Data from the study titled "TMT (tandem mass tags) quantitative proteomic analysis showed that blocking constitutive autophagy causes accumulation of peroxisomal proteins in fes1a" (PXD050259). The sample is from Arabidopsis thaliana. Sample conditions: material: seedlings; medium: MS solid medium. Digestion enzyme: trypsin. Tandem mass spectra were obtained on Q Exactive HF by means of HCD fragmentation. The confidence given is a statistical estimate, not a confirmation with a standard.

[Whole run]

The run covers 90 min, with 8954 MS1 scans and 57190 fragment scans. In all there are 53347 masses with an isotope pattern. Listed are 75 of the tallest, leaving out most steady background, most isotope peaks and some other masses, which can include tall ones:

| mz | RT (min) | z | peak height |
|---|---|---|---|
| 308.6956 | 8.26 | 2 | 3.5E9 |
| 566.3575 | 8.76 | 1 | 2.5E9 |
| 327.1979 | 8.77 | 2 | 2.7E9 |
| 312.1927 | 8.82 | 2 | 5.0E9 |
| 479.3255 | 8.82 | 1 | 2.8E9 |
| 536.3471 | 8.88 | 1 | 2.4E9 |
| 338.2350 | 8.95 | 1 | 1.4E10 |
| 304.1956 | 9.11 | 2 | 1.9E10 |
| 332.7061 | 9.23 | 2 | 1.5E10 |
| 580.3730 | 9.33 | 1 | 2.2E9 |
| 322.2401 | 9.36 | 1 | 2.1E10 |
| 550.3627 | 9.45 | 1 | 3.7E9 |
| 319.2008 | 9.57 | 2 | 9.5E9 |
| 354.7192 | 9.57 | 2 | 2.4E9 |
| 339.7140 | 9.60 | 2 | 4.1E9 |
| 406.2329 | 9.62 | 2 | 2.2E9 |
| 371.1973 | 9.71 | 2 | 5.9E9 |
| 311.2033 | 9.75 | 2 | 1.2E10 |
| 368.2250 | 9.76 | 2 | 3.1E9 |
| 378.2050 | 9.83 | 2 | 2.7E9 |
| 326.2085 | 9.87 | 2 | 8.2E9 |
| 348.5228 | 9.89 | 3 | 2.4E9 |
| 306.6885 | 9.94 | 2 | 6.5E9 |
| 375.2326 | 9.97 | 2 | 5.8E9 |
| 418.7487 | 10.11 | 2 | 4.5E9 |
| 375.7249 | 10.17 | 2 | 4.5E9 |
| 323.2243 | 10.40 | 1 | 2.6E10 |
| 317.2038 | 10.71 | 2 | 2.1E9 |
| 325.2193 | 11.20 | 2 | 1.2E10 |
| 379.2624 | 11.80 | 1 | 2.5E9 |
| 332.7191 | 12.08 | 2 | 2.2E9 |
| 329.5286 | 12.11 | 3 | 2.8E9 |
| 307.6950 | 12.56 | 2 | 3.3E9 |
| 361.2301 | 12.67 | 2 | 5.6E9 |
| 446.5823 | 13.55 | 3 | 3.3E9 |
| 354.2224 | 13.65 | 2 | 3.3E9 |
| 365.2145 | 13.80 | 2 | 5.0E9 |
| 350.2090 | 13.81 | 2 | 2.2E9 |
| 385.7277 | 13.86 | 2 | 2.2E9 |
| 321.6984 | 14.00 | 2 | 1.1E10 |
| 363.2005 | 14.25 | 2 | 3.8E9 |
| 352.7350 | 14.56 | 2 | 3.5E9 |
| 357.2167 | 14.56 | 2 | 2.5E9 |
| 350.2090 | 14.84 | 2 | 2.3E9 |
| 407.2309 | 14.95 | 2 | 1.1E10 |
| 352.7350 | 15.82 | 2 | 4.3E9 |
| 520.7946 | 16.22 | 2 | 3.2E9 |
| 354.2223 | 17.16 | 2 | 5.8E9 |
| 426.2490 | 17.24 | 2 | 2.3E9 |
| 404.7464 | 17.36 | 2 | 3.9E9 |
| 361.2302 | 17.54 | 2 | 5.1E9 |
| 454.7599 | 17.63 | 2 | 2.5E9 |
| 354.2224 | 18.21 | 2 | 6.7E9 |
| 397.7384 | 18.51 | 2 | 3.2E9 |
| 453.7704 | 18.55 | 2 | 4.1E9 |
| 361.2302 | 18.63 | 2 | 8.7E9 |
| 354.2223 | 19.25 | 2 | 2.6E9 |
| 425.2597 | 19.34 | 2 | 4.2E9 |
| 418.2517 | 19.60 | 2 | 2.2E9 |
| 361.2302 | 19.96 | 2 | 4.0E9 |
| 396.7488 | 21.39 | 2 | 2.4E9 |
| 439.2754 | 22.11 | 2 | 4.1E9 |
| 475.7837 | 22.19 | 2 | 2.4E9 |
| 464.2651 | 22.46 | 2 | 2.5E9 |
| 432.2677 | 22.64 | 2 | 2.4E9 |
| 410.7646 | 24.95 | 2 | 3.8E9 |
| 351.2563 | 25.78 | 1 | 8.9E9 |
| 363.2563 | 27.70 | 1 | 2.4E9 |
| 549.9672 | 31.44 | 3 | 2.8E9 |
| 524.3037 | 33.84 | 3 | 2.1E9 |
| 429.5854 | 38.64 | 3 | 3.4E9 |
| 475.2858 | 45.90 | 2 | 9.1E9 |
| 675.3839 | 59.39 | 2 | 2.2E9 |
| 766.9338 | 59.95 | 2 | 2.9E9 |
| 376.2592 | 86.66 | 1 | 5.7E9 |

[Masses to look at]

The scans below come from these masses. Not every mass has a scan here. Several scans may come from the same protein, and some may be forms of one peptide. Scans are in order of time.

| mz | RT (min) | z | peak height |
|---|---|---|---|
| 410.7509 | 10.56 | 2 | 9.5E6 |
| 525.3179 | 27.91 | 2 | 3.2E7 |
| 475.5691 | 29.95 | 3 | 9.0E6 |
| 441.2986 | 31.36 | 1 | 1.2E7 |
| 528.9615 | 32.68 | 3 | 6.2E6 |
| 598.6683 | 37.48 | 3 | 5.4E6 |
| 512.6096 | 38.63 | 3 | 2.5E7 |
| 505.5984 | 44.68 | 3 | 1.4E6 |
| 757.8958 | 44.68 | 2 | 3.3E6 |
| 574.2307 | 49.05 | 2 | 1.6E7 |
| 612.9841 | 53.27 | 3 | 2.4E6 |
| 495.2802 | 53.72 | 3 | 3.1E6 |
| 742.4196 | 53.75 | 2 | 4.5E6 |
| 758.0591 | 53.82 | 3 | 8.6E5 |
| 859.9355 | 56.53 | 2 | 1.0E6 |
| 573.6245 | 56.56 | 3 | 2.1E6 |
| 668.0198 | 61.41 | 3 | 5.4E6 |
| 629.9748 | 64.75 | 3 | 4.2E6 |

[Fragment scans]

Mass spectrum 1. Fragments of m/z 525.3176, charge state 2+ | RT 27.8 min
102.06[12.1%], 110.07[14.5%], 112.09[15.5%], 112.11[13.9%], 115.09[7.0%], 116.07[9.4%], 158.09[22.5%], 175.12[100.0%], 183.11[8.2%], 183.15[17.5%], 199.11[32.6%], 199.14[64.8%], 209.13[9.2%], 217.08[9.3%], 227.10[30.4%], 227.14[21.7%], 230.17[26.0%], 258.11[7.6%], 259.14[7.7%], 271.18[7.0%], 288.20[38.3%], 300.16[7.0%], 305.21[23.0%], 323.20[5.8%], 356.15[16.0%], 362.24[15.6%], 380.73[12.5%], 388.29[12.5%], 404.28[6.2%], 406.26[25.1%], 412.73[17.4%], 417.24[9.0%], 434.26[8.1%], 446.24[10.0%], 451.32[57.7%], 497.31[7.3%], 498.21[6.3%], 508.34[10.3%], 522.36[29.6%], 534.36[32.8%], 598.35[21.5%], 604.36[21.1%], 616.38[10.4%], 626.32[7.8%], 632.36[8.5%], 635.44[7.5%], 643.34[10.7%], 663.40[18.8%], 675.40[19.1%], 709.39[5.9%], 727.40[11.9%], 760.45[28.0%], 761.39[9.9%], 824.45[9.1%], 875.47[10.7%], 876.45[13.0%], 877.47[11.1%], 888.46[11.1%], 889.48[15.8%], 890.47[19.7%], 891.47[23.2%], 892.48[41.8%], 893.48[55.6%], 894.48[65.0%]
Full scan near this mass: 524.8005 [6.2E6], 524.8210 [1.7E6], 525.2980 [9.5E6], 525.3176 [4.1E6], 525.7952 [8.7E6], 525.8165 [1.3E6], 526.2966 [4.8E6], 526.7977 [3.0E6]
Peptide call: unidentified

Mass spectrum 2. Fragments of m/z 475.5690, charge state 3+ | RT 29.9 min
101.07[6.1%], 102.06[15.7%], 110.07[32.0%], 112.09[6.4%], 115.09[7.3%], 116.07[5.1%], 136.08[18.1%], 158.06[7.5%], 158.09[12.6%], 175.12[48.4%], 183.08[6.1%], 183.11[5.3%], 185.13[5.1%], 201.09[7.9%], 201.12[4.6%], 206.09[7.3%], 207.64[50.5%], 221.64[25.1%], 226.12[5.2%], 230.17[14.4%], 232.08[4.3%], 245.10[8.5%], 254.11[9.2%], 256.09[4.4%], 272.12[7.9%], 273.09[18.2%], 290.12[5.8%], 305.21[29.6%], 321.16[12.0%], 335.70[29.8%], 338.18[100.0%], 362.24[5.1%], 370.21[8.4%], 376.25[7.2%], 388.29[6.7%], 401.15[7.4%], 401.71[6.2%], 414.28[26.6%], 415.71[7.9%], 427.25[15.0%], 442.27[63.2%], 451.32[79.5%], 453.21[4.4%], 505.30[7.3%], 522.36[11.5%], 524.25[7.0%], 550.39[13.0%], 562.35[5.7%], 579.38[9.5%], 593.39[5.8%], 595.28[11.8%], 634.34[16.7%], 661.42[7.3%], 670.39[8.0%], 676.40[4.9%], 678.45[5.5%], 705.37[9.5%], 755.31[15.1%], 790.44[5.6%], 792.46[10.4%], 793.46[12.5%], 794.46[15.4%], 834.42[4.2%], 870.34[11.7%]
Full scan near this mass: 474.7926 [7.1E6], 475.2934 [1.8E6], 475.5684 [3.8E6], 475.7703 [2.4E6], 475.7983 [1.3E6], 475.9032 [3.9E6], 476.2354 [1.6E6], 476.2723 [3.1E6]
Peptide call: [TMTpro]-HLDC[Carbamidomethyl]AADYR
Chance of being right: 0.99
Other contenders: n/a
What each peak is:
H immonium: 110.07
R-NH3 immonium: 112.09
Y immonium: 136.08
y1-NH3: 158.09
y1: 175.12
b1(2+): 221.64
int. C[Carbamidomethyl]A: 232.08
y4-NH3(2+): 254.11
intact tag: 305.21
y2-NH3: 321.16
b3(2+): 335.70
y2: 338.18
a1: 414.28
b4(2+): 415.71
b1: 442.27
y3: 453.21
y4: 524.25
y5: 595.28
b3: 670.39
y6: 755.31
y7: 870.34

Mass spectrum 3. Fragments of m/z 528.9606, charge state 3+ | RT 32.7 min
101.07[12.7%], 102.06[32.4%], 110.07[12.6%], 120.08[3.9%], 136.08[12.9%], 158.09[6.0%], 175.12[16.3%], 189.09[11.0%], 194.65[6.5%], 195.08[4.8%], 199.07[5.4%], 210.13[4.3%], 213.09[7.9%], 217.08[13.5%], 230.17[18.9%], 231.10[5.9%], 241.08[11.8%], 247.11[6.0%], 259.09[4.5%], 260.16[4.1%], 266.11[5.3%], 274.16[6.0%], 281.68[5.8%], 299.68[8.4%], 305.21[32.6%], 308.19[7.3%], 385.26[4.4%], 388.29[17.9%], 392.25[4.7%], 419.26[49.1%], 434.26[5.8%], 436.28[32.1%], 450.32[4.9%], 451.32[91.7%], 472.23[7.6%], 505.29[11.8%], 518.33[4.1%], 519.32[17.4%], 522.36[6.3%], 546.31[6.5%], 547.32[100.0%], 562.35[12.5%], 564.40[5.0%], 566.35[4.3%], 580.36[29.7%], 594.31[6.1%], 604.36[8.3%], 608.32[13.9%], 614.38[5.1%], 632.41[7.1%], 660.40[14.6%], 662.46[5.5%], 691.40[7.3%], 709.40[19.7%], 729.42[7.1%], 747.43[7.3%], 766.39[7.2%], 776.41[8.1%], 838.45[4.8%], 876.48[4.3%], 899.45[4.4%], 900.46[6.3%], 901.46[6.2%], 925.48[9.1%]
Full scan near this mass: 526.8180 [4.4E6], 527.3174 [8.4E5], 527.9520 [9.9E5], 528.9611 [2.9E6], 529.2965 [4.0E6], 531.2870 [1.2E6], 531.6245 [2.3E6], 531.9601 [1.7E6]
Peptide call: [TMTpro]-NQISEEEK[TMTpro]
Chance of being right: 0.99
Other contenders: n/a
What each peak is:
Q immonium: 101.07
E immonium: 102.06
int. SE-CO: 189.09
int. SE-H2O: 199.07
int. SE: 217.08
int. EE-CO: 231.10
int. EE-H2O: 241.08
int. EE: 259.09
y2-H2O(2+): 281.68
intact tag: 305.21
b1: 419.26
y1: 451.32
a2: 519.32
b2: 547.32
y2-H2O: 562.35
y2: 580.36
a3: 632.41
b3: 660.40
y3-H2O: 691.40
y3: 709.40
b4-H2O: 729.42
b4: 747.43
y4: 838.45
b5: 876.48
y5: 925.48

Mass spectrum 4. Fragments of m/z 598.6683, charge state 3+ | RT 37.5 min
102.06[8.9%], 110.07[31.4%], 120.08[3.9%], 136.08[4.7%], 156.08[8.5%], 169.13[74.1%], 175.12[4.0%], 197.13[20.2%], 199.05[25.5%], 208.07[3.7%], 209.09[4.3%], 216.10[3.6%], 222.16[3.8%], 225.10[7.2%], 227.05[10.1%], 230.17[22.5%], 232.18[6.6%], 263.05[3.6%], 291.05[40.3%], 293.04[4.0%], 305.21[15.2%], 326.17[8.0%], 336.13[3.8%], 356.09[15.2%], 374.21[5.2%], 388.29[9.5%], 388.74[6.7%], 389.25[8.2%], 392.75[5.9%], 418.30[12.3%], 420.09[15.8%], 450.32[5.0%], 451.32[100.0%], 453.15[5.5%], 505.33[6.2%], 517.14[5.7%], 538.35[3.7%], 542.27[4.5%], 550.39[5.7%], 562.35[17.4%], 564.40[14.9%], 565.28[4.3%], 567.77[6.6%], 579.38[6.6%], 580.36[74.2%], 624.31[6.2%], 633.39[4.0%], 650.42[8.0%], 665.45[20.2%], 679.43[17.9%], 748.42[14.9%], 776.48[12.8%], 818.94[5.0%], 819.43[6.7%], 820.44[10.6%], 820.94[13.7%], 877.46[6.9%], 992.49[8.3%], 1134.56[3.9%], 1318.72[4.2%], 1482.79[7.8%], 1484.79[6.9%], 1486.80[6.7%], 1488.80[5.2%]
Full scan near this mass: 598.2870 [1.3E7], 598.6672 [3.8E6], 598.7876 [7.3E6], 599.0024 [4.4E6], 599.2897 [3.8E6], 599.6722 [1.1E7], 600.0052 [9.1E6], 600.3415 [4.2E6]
Peptide call: [TMTpro]-LSQDEN[Deamidated]HTIK[TMTpro]
Chance of being right: 0.90
Other contenders: n/a
What each peak is:
E immonium: 102.06
H immonium: 110.07
intact tag: 305.21
y4-H2O(2+): 392.75
b1: 418.30
y1: 451.32
b2: 505.33
y2: 564.40
b7(2+): 565.28
b3: 633.39
y3: 665.45
b4: 748.42
b5: 877.46
b6: 992.49

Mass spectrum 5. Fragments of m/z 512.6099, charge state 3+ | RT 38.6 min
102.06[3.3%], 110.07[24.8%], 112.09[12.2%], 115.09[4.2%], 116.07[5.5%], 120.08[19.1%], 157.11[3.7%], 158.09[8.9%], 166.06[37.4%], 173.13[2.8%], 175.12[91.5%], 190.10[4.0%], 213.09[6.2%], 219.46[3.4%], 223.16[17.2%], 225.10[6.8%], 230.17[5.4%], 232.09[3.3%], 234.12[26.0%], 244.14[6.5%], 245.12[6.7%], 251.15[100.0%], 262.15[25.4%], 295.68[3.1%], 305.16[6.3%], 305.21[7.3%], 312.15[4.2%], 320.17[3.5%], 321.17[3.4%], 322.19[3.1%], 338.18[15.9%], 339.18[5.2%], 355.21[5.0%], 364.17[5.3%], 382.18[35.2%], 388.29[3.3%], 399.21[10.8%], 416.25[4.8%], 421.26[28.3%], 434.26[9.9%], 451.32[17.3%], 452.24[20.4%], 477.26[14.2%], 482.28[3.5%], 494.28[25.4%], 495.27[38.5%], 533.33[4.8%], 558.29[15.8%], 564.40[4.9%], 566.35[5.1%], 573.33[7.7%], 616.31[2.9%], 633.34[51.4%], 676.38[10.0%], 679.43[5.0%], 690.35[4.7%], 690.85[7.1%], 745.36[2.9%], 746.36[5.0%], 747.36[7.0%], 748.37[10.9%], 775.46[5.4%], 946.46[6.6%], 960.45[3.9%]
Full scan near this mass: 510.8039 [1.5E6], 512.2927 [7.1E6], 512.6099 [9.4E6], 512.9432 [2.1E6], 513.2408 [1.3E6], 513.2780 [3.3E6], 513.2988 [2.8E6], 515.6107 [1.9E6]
Peptide call: [TMTpro]-ERPTDPDVFR
Chance of being right: 0.99
Other contenders: n/a
What each peak is:
E immonium: 102.06
R-NH3 immonium: 112.09
F immonium: 120.08
y1-H2O: 157.11
y1-NH3: 158.09
y1: 175.12
b2(2+): 295.68
y2-NH3: 305.16
intact tag: 305.21
int. PDV: 312.15
y2: 322.19
int. RPT: 355.21
y3: 421.26
b1: 434.26
b5(2+): 452.24
b7(2+): 558.29
b2-NH3: 573.33
y5-NH3: 616.31
y5: 633.34
y6: 748.37
y8: 946.46

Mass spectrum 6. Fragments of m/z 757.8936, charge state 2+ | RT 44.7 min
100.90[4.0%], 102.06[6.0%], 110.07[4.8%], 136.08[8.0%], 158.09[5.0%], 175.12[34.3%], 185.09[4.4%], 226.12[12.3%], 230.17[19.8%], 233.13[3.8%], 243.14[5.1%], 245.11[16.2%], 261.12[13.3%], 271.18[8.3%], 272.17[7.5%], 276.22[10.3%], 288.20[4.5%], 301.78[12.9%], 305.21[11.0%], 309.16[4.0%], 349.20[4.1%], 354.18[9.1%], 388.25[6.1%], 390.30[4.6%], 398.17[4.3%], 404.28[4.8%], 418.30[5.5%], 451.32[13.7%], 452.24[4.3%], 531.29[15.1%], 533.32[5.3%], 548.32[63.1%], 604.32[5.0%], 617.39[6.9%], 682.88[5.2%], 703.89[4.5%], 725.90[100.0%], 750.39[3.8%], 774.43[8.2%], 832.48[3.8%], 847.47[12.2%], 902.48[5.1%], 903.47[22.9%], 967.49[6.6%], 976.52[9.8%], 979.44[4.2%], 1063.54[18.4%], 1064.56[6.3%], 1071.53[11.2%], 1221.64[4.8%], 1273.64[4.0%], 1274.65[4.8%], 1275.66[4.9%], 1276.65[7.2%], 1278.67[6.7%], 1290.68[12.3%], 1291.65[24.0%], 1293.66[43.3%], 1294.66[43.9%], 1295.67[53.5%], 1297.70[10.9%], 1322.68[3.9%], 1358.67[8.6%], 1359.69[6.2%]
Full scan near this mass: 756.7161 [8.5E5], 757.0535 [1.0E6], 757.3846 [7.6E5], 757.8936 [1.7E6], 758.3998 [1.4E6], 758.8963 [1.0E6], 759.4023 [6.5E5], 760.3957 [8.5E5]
Peptide call: [TMTpro]-M[Oxidation]SEVAEPYIR
Chance of being right: 0.99
Other contenders: n/a
What each peak is:
E immonium: 102.06
Y immonium: 136.08
y1-NH3: 158.09
y1: 175.12
y2-NH3: 271.18
y2: 288.20
intact tag: 305.21
b1: 452.24
y4-NH3: 531.29
y4: 548.32
b3-CH4SO: 604.32
prec-CH4SO(2+): 725.90
b5-CH4SO: 774.43
y7: 847.47
b6-CH4SO: 903.47
b6: 967.49
y8: 976.52
y9: 1063.54
b9-H2O: 1322.68

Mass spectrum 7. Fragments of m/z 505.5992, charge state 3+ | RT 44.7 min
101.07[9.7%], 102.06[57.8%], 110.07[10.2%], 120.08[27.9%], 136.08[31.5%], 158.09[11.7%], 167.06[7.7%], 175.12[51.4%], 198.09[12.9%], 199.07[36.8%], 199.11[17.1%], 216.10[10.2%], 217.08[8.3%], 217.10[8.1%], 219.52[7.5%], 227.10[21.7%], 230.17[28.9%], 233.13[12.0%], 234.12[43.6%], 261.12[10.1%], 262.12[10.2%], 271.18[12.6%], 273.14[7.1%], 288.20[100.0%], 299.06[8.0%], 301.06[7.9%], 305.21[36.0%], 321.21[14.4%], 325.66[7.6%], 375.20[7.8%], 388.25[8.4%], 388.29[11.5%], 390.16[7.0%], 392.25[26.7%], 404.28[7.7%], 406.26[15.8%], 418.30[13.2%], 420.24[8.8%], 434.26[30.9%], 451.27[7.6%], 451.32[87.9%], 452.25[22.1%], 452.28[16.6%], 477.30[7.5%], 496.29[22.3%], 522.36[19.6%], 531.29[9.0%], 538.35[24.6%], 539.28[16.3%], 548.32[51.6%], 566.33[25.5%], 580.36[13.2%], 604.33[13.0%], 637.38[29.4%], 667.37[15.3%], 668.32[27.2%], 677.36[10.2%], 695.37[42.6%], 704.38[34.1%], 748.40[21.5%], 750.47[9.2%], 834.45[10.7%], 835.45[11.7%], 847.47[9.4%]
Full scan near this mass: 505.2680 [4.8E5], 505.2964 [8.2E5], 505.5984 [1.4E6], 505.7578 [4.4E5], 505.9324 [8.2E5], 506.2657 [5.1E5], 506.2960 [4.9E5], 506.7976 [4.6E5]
The same neutral mass as scan 6, at another charge and at about the same time. Shared peaks include that scan's b1, y1, y2, y4 and y7.
Peptide call: [TMTpro]-M[Oxidation]SEVAEPYIR
Chance of being right: 0.99
Other contenders: n/a
What each peak is:
E immonium: 102.06
Y immonium: 136.08
y1-NH3: 158.09
y1: 175.12
y2-NH3: 271.18
y2: 288.20
intact tag: 305.21
int. EPY: 390.16
y3: 451.27
b1: 452.25
y4-NH3: 531.29
b2: 539.28
y4: 548.32
b3-CH4SO: 604.33
b3: 668.32
y5: 677.36
y6: 748.40
y7: 847.47

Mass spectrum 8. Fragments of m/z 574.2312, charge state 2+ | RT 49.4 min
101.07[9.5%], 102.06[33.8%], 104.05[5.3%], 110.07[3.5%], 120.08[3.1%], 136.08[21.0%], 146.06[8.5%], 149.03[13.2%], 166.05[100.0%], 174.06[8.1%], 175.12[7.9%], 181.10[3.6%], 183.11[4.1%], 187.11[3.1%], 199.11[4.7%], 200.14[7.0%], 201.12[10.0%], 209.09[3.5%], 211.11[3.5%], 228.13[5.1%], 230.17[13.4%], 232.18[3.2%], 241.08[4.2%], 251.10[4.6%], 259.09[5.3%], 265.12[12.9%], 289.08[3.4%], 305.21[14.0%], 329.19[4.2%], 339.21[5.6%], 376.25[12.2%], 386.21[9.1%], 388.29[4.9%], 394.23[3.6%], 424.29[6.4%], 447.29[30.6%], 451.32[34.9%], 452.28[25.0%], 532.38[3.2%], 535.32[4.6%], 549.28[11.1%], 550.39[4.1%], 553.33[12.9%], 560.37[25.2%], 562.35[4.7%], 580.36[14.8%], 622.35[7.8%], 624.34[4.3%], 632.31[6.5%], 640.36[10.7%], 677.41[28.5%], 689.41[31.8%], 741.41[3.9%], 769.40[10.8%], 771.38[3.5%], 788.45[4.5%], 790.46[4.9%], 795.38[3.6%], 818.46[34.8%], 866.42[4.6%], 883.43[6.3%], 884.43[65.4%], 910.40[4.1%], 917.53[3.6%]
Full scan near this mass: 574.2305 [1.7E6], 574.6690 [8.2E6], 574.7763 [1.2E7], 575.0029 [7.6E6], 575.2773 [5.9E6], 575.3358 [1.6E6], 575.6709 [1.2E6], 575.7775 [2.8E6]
Peptide call: [Acetyl]-MDYM[Oxidation]YGPGR
Chance of being right: 0.90
Other contenders: n/a
What each peak is:
M immonium: 104.05
Y immonium: 136.08
a1: 146.06
b1: 174.06
y1: 175.12
b2: 289.08
y3: 329.19
y4: 386.21
y5: 549.28
y6-CH4SO: 632.31
y7-CH4SO: 795.38
y8-CH4SO: 910.40

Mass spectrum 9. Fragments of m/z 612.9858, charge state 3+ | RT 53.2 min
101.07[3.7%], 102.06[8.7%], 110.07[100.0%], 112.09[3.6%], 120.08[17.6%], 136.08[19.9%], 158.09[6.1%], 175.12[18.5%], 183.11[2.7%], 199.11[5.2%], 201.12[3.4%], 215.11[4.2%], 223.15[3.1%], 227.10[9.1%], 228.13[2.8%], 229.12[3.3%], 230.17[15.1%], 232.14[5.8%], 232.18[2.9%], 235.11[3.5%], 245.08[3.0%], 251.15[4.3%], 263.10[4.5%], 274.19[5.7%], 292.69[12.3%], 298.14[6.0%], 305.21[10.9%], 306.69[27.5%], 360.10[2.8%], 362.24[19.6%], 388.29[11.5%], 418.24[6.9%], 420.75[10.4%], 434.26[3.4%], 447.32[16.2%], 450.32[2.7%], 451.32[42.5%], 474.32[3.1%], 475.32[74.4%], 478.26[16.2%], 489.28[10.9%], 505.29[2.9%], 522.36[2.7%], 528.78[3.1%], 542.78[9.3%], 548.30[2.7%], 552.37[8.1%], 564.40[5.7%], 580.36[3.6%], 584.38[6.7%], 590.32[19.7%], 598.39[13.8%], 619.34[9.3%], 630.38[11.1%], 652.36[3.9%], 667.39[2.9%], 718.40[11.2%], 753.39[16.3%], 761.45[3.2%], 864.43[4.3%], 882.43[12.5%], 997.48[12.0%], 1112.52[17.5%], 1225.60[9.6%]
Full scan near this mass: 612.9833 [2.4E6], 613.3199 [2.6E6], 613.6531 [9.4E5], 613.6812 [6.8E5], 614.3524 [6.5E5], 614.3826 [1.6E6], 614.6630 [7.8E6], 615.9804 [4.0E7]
Peptide call: [TMTpro]-GLHLDDEYTASVGR
Chance of being right: 0.99
Other contenders: n/a
What each peak is:
E immonium: 102.06
H immonium: 110.07
R-NH3 immonium: 112.09
Y immonium: 136.08
y1-NH3: 158.09
y1: 175.12
int. LD-CO: 201.12
y2-NH3: 215.11
int. LH-CO: 223.15
int. LD: 229.12
y2: 232.14
int. DE: 245.08
int. LH: 251.15
intact tag: 305.21
b3(2+): 306.69
int. DDE: 360.10
b1: 362.24
y4: 418.24
b5(2+): 420.75
a2: 447.32
b2: 475.32
b6(2+): 478.26
y5: 489.28
b7(2+): 542.78
a3: 584.38
y6: 590.32
y7: 753.39
y8: 882.43

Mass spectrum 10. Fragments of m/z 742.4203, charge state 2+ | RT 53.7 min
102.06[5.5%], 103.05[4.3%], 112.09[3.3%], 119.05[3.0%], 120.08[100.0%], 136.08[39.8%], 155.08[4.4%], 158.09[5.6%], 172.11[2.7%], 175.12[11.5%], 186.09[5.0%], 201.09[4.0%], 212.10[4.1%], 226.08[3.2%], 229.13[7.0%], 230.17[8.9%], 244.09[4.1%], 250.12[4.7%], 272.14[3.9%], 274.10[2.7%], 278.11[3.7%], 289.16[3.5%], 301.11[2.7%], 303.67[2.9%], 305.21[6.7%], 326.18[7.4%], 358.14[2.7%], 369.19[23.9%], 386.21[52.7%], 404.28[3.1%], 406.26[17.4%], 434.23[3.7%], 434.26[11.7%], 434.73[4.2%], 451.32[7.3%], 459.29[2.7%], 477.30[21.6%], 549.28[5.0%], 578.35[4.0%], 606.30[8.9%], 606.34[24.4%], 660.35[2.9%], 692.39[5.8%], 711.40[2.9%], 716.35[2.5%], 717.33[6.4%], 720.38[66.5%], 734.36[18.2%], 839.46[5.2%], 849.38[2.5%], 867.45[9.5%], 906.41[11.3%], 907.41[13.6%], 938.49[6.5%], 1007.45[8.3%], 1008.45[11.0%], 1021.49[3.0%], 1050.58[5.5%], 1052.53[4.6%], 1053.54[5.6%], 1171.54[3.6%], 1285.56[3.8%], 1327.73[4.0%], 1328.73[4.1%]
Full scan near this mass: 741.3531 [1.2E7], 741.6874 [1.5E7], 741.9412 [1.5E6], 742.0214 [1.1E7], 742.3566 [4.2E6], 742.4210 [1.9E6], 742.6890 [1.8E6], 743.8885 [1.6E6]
Peptide call: [TMTpro]-EPEIMEK[TMTpro]
Chance of being right: 0.85
Other contenders: n/a
What each peak is:
E immonium: 102.06
intact tag: 305.21
a1: 406.26
b1: 434.26
y1: 451.32
b3: 660.35
y3: 711.40
y6: 1050.58
Likely co-fragmented peptide: [TMTpro]-TAENFANYTGDQGYPGGR [z=3] - y1 175.12, y3 289.16, y4 386.21, b2 477.30, y5 549.28, y6 606.30, b3 606.34, b4 720.38, y7 734.36, b5 867.45, y9 906.41, b6 938.49, y10 1007.45, b7 1052.53

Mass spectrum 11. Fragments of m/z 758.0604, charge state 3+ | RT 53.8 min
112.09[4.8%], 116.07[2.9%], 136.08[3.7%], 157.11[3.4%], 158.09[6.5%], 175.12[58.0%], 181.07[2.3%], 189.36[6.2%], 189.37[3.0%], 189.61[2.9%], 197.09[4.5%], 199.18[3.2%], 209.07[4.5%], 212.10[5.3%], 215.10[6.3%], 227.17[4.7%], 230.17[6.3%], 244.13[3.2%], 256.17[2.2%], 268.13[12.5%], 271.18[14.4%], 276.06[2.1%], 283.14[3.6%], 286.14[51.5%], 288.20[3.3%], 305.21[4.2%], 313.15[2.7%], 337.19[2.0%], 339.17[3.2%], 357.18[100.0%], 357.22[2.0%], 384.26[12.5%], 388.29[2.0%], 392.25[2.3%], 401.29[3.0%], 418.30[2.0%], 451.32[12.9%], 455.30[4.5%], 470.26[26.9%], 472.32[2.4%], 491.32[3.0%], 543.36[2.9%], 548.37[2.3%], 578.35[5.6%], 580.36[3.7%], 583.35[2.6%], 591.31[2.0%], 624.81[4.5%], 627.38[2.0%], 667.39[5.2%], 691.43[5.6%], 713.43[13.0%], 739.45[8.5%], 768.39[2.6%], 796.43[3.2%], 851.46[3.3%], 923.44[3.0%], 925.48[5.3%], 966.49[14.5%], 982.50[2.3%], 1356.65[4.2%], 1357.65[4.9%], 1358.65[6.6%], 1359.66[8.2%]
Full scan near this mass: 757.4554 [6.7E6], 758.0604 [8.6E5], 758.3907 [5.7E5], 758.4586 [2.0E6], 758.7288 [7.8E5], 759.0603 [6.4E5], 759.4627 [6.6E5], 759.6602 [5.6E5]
Peptide call: [TMTpro]-SVSIC[Carbamidomethyl]DPNAVEESEK[TMTpro]
Chance of being right: 0.90
Other contenders: n/a
What each peak is:
intact tag: 305.21
b1: 392.25
y1: 451.32
b2: 491.32
b3: 578.35
y2: 580.36
y3: 667.39
b4: 691.43
y4: 796.43
b5: 851.46
y5: 925.48
b6: 966.49

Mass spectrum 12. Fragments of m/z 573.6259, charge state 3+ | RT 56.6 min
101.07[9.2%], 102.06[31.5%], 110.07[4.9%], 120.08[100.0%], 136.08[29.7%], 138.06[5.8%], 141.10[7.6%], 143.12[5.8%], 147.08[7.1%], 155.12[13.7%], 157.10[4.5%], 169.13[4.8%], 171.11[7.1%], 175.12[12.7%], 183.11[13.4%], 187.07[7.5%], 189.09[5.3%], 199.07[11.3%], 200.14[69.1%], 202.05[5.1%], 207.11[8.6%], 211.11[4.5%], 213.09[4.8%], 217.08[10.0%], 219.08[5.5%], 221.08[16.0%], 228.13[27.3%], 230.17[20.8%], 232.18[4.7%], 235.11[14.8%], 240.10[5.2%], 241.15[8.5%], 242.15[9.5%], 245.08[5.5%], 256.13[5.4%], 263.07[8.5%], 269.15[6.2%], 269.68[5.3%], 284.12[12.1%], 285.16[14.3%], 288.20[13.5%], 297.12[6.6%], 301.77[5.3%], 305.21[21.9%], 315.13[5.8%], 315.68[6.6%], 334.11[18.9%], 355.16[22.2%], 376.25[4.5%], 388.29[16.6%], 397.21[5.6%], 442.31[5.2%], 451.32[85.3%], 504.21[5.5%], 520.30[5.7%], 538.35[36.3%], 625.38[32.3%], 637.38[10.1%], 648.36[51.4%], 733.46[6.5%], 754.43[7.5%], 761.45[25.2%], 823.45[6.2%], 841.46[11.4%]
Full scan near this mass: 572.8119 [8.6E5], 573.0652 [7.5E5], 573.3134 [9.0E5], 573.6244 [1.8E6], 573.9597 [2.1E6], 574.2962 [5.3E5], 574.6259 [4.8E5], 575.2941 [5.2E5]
Peptide call: NIGIAM[Oxidation]DFSESSK[TMTpro]
Chance of being right: 0.99
Other contenders: n/a
What each peak is:
E immonium: 102.06
F immonium: 120.08
int. IG-CO: 143.12
int. IG: 171.11
int. SE-CO: 189.09
int. SE-H2O: 199.07
a2: 200.14
int. FS-CO: 207.11
b2-NH3: 211.11
int. SE: 217.08
int. AM[Oxidation]: 219.08
b2: 228.13
int. FS: 235.11
int. GIA: 242.15
int. M[Oxidation]D: 263.07
y2(2+): 269.68
b3: 285.16
intact tag: 305.21
int. AM[Oxidation]D: 334.11
y1: 451.32
y2: 538.35
y3: 625.38
y4: 754.43
y5-H2O: 823.45
y5: 841.46

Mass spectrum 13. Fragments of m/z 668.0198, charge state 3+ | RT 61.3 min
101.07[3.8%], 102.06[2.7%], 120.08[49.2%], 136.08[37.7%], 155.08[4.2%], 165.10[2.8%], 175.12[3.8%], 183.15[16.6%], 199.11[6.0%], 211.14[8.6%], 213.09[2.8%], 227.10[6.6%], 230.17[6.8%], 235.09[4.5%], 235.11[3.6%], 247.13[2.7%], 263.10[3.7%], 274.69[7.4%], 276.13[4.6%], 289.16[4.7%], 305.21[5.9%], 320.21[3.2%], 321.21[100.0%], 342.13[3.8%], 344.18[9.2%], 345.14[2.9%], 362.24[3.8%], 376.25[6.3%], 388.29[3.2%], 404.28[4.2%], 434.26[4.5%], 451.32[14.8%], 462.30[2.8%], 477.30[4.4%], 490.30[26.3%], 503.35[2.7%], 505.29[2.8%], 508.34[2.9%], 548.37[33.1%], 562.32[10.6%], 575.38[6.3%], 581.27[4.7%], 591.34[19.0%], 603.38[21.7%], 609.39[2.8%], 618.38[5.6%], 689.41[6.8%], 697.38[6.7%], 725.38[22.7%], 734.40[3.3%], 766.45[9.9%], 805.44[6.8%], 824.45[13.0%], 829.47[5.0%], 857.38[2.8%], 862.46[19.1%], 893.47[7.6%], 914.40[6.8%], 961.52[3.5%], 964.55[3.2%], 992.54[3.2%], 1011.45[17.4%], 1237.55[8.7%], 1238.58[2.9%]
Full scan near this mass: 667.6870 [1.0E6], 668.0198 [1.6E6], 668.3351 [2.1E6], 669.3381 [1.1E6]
Peptide call: [TMTpro]-ATNVDGVFDDDPK[TMTpro] at M+1
Chance of being right: 0.99
Other contenders: n/a
What each peak is:
F immonium: 120.08
y2(2+): 274.69
intact tag: 305.21
b1: 376.25
y1: 451.32
b2: 477.30
y2: 548.37
b3: 591.34
b5: 805.44
b6: 862.46
b7: 961.52

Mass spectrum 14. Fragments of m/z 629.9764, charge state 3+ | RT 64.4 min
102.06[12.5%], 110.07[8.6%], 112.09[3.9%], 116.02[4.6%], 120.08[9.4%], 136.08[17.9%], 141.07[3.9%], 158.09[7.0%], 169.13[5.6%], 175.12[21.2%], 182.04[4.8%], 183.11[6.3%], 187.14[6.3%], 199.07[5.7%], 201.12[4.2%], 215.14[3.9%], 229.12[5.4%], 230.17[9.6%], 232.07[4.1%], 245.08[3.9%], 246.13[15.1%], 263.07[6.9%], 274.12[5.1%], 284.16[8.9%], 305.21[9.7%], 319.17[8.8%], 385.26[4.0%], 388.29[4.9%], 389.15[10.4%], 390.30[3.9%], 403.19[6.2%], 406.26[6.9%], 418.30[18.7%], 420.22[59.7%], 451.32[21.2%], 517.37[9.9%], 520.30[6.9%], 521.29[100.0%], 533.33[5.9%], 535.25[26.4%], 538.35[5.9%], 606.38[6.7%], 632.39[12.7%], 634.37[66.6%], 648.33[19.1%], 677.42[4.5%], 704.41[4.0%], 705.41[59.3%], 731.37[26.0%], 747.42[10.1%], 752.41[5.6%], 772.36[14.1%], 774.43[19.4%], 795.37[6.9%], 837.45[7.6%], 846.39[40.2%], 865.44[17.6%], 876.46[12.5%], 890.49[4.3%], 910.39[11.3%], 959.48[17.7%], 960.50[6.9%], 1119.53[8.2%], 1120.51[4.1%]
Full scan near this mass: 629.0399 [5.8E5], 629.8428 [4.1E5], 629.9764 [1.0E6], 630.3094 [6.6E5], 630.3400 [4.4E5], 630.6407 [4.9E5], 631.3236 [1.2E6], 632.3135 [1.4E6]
Peptide call: [TMTpro]-TDIAC[Carbamidomethyl]LDM[Oxidation]LDTGSR
Chance of being right: 0.99
Other contenders: n/a
What each peak is:
R-NH3 immonium: 112.09
y1-NH3: 158.09
y1: 175.12
int. DI-CO: 201.12
int. DI: 229.12
int. AC[Carbamidomethyl]: 232.07
int. C[Carbamidomethyl]L-CO: 246.13
int. DM[Oxidation]: 263.07
int. C[Carbamidomethyl]L: 274.12
intact tag: 305.21
y3: 319.17
int. C[Carbamidomethyl]LD: 389.15
y4-NH3: 403.19
b1: 406.26
y4: 420.22
b2: 521.29
y5: 535.25
a3: 606.38
b3: 634.37
y6: 648.33
a4: 677.42
b4: 705.41
y7-CH4SO: 731.37
y7: 795.37
a5: 837.45
y8-CH4SO: 846.39
b5: 865.44
y8: 910.39
y9-CH4SO: 959.48

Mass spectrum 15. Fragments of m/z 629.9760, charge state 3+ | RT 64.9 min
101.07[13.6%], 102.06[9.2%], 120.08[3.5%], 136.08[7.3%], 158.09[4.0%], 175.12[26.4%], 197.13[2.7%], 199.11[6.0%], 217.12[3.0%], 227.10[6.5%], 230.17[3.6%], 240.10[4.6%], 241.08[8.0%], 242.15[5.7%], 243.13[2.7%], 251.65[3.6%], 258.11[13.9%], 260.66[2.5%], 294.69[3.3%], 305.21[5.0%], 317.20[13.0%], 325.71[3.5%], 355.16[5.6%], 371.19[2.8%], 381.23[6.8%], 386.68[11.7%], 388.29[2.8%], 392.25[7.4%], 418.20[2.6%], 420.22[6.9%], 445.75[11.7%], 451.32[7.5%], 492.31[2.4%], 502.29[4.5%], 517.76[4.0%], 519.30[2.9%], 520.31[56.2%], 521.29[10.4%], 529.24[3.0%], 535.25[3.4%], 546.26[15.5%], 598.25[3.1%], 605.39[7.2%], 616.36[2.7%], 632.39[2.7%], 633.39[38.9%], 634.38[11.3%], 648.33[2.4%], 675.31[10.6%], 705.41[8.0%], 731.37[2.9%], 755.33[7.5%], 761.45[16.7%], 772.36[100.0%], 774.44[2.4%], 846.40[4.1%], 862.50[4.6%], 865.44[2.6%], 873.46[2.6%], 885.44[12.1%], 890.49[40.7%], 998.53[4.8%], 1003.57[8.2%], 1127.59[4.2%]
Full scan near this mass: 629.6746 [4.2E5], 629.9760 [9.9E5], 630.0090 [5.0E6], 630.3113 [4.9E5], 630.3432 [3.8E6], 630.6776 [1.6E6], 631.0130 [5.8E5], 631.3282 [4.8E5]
The same precursor as scan 14. The peaks in common include scan 14's b2, b3, b4, b5, y1, y4, y5 and y6.
Peptide call: [TMTpro]-TDIAC[Carbamidomethyl]LDM[Oxidation]LDTGSR
Chance of being right: 0.90
Other contenders: n/a
What each peak is:
y1-NH3: 158.09
y1: 175.12
intact tag: 305.21
y4: 420.22
b2: 521.29
y5: 535.25
b3-H2O: 616.36
b3: 634.38
y6: 648.33
y12-H2O(2+): 675.31
b4: 705.41
y7-CH4SO: 731.37
y8-CH4SO: 846.40
b5: 865.44
Likely co-fragmented peptide: [TMTpro]-SQLQELIPEQQDR [z=3] - y3 418.20, b2 520.31, y4 546.26, b3 633.39, b4 761.45, y6 772.36, y7 885.44, b5 890.49, y8 998.53, b6 1003.57

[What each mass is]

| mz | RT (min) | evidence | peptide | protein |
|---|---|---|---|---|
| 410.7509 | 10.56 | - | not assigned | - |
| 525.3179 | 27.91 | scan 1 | not assigned | - |
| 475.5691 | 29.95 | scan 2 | [TMTpro]-HLDC[Carbamidomethyl]AADYR | Putative NADPH dependent mannose 6-phosphate reductase (Q8LBG6) |
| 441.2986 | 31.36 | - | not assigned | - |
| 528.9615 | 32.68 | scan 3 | [TMTpro]-NQISEEEK[TMTpro] | Tetratricopeptide repeat (TPR)-like superfamily protein (F4IBX5) |
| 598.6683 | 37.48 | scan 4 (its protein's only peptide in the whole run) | [TMTpro]-LSQDEN[Deamidated]HTIK[TMTpro] | AGT1 (rests on one peptide) |
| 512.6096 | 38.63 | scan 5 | [TMTpro]-ERPTDPDVFR | Tetratricopeptide repeat (TPR)-like superfamily protein (F4IBX5) |
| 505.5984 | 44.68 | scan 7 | [TMTpro]-M[Oxidation]SEVAEPYIR | PUMPKIN |
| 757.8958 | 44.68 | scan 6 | [TMTpro]-M[Oxidation]SEVAEPYIR | PUMPKIN |
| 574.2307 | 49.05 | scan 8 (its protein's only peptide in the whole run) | [Acetyl]-MDYM[Oxidation]YGPGR | AGT1 (rests on one peptide) |
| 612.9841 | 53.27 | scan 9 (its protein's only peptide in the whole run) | [TMTpro]-GLHLDDEYTASVGR | F28J7.36 (rests on one peptide) |
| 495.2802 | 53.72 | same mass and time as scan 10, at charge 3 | [TMTpro]-EPEIMEK[TMTpro] | hypothetical protein (A0A384LEC5) |
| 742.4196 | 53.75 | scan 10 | [TMTpro]-EPEIMEK[TMTpro] | hypothetical protein (A0A384LEC5) |
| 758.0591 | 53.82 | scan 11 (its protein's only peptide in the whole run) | [TMTpro]-SVSIC[Carbamidomethyl]DPNAVEESEK[TMTpro] | LARP6A (rests on one peptide) |
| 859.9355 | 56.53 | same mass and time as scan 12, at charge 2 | NIGIAM[Oxidation]DFSESSK[TMTpro] | hypothetical protein (A0A384LEC5) |
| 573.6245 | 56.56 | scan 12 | NIGIAM[Oxidation]DFSESSK[TMTpro] | hypothetical protein (A0A384LEC5) |
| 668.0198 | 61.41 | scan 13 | [TMTpro]-ATNVDGVFDDDPK[TMTpro] at M+1 | PUMPKIN |
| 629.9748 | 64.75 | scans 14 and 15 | [TMTpro]-TDIAC[Carbamidomethyl]LDM[Oxidation]LDTGSR | hypothetical protein (A0A384LEC5) |

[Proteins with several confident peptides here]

- Scans 3 and 5: 2 peptides of Tetratricopeptide repeat (TPR)-like superfamily protein (At1g78915, F4IBX5). These scans cover residues 180-187 and 237-246 of its 405 residues.
- Scans 4 and 8: 2 peptides of Serine--glyoxylate aminotransferase (AGT1, Q56YA5). These scans cover residues 1-9 and 130-139 of its 401 residues.
- Scans 6, 7 and 13: 2 peptides of Uridylate kinase PUMPKIN, chloroplastic (PUMPKIN, Q9LSA9). These scans cover residues 198-207 and 252-264 of its 339 residues.
- Scans 10, 12, 14 and 15: 3 peptides of hypothetical protein (AXX17_At3g48390, A0A384LEC5). These scans cover residues 6-18, 68-74 and 79-92 of its 160 residues.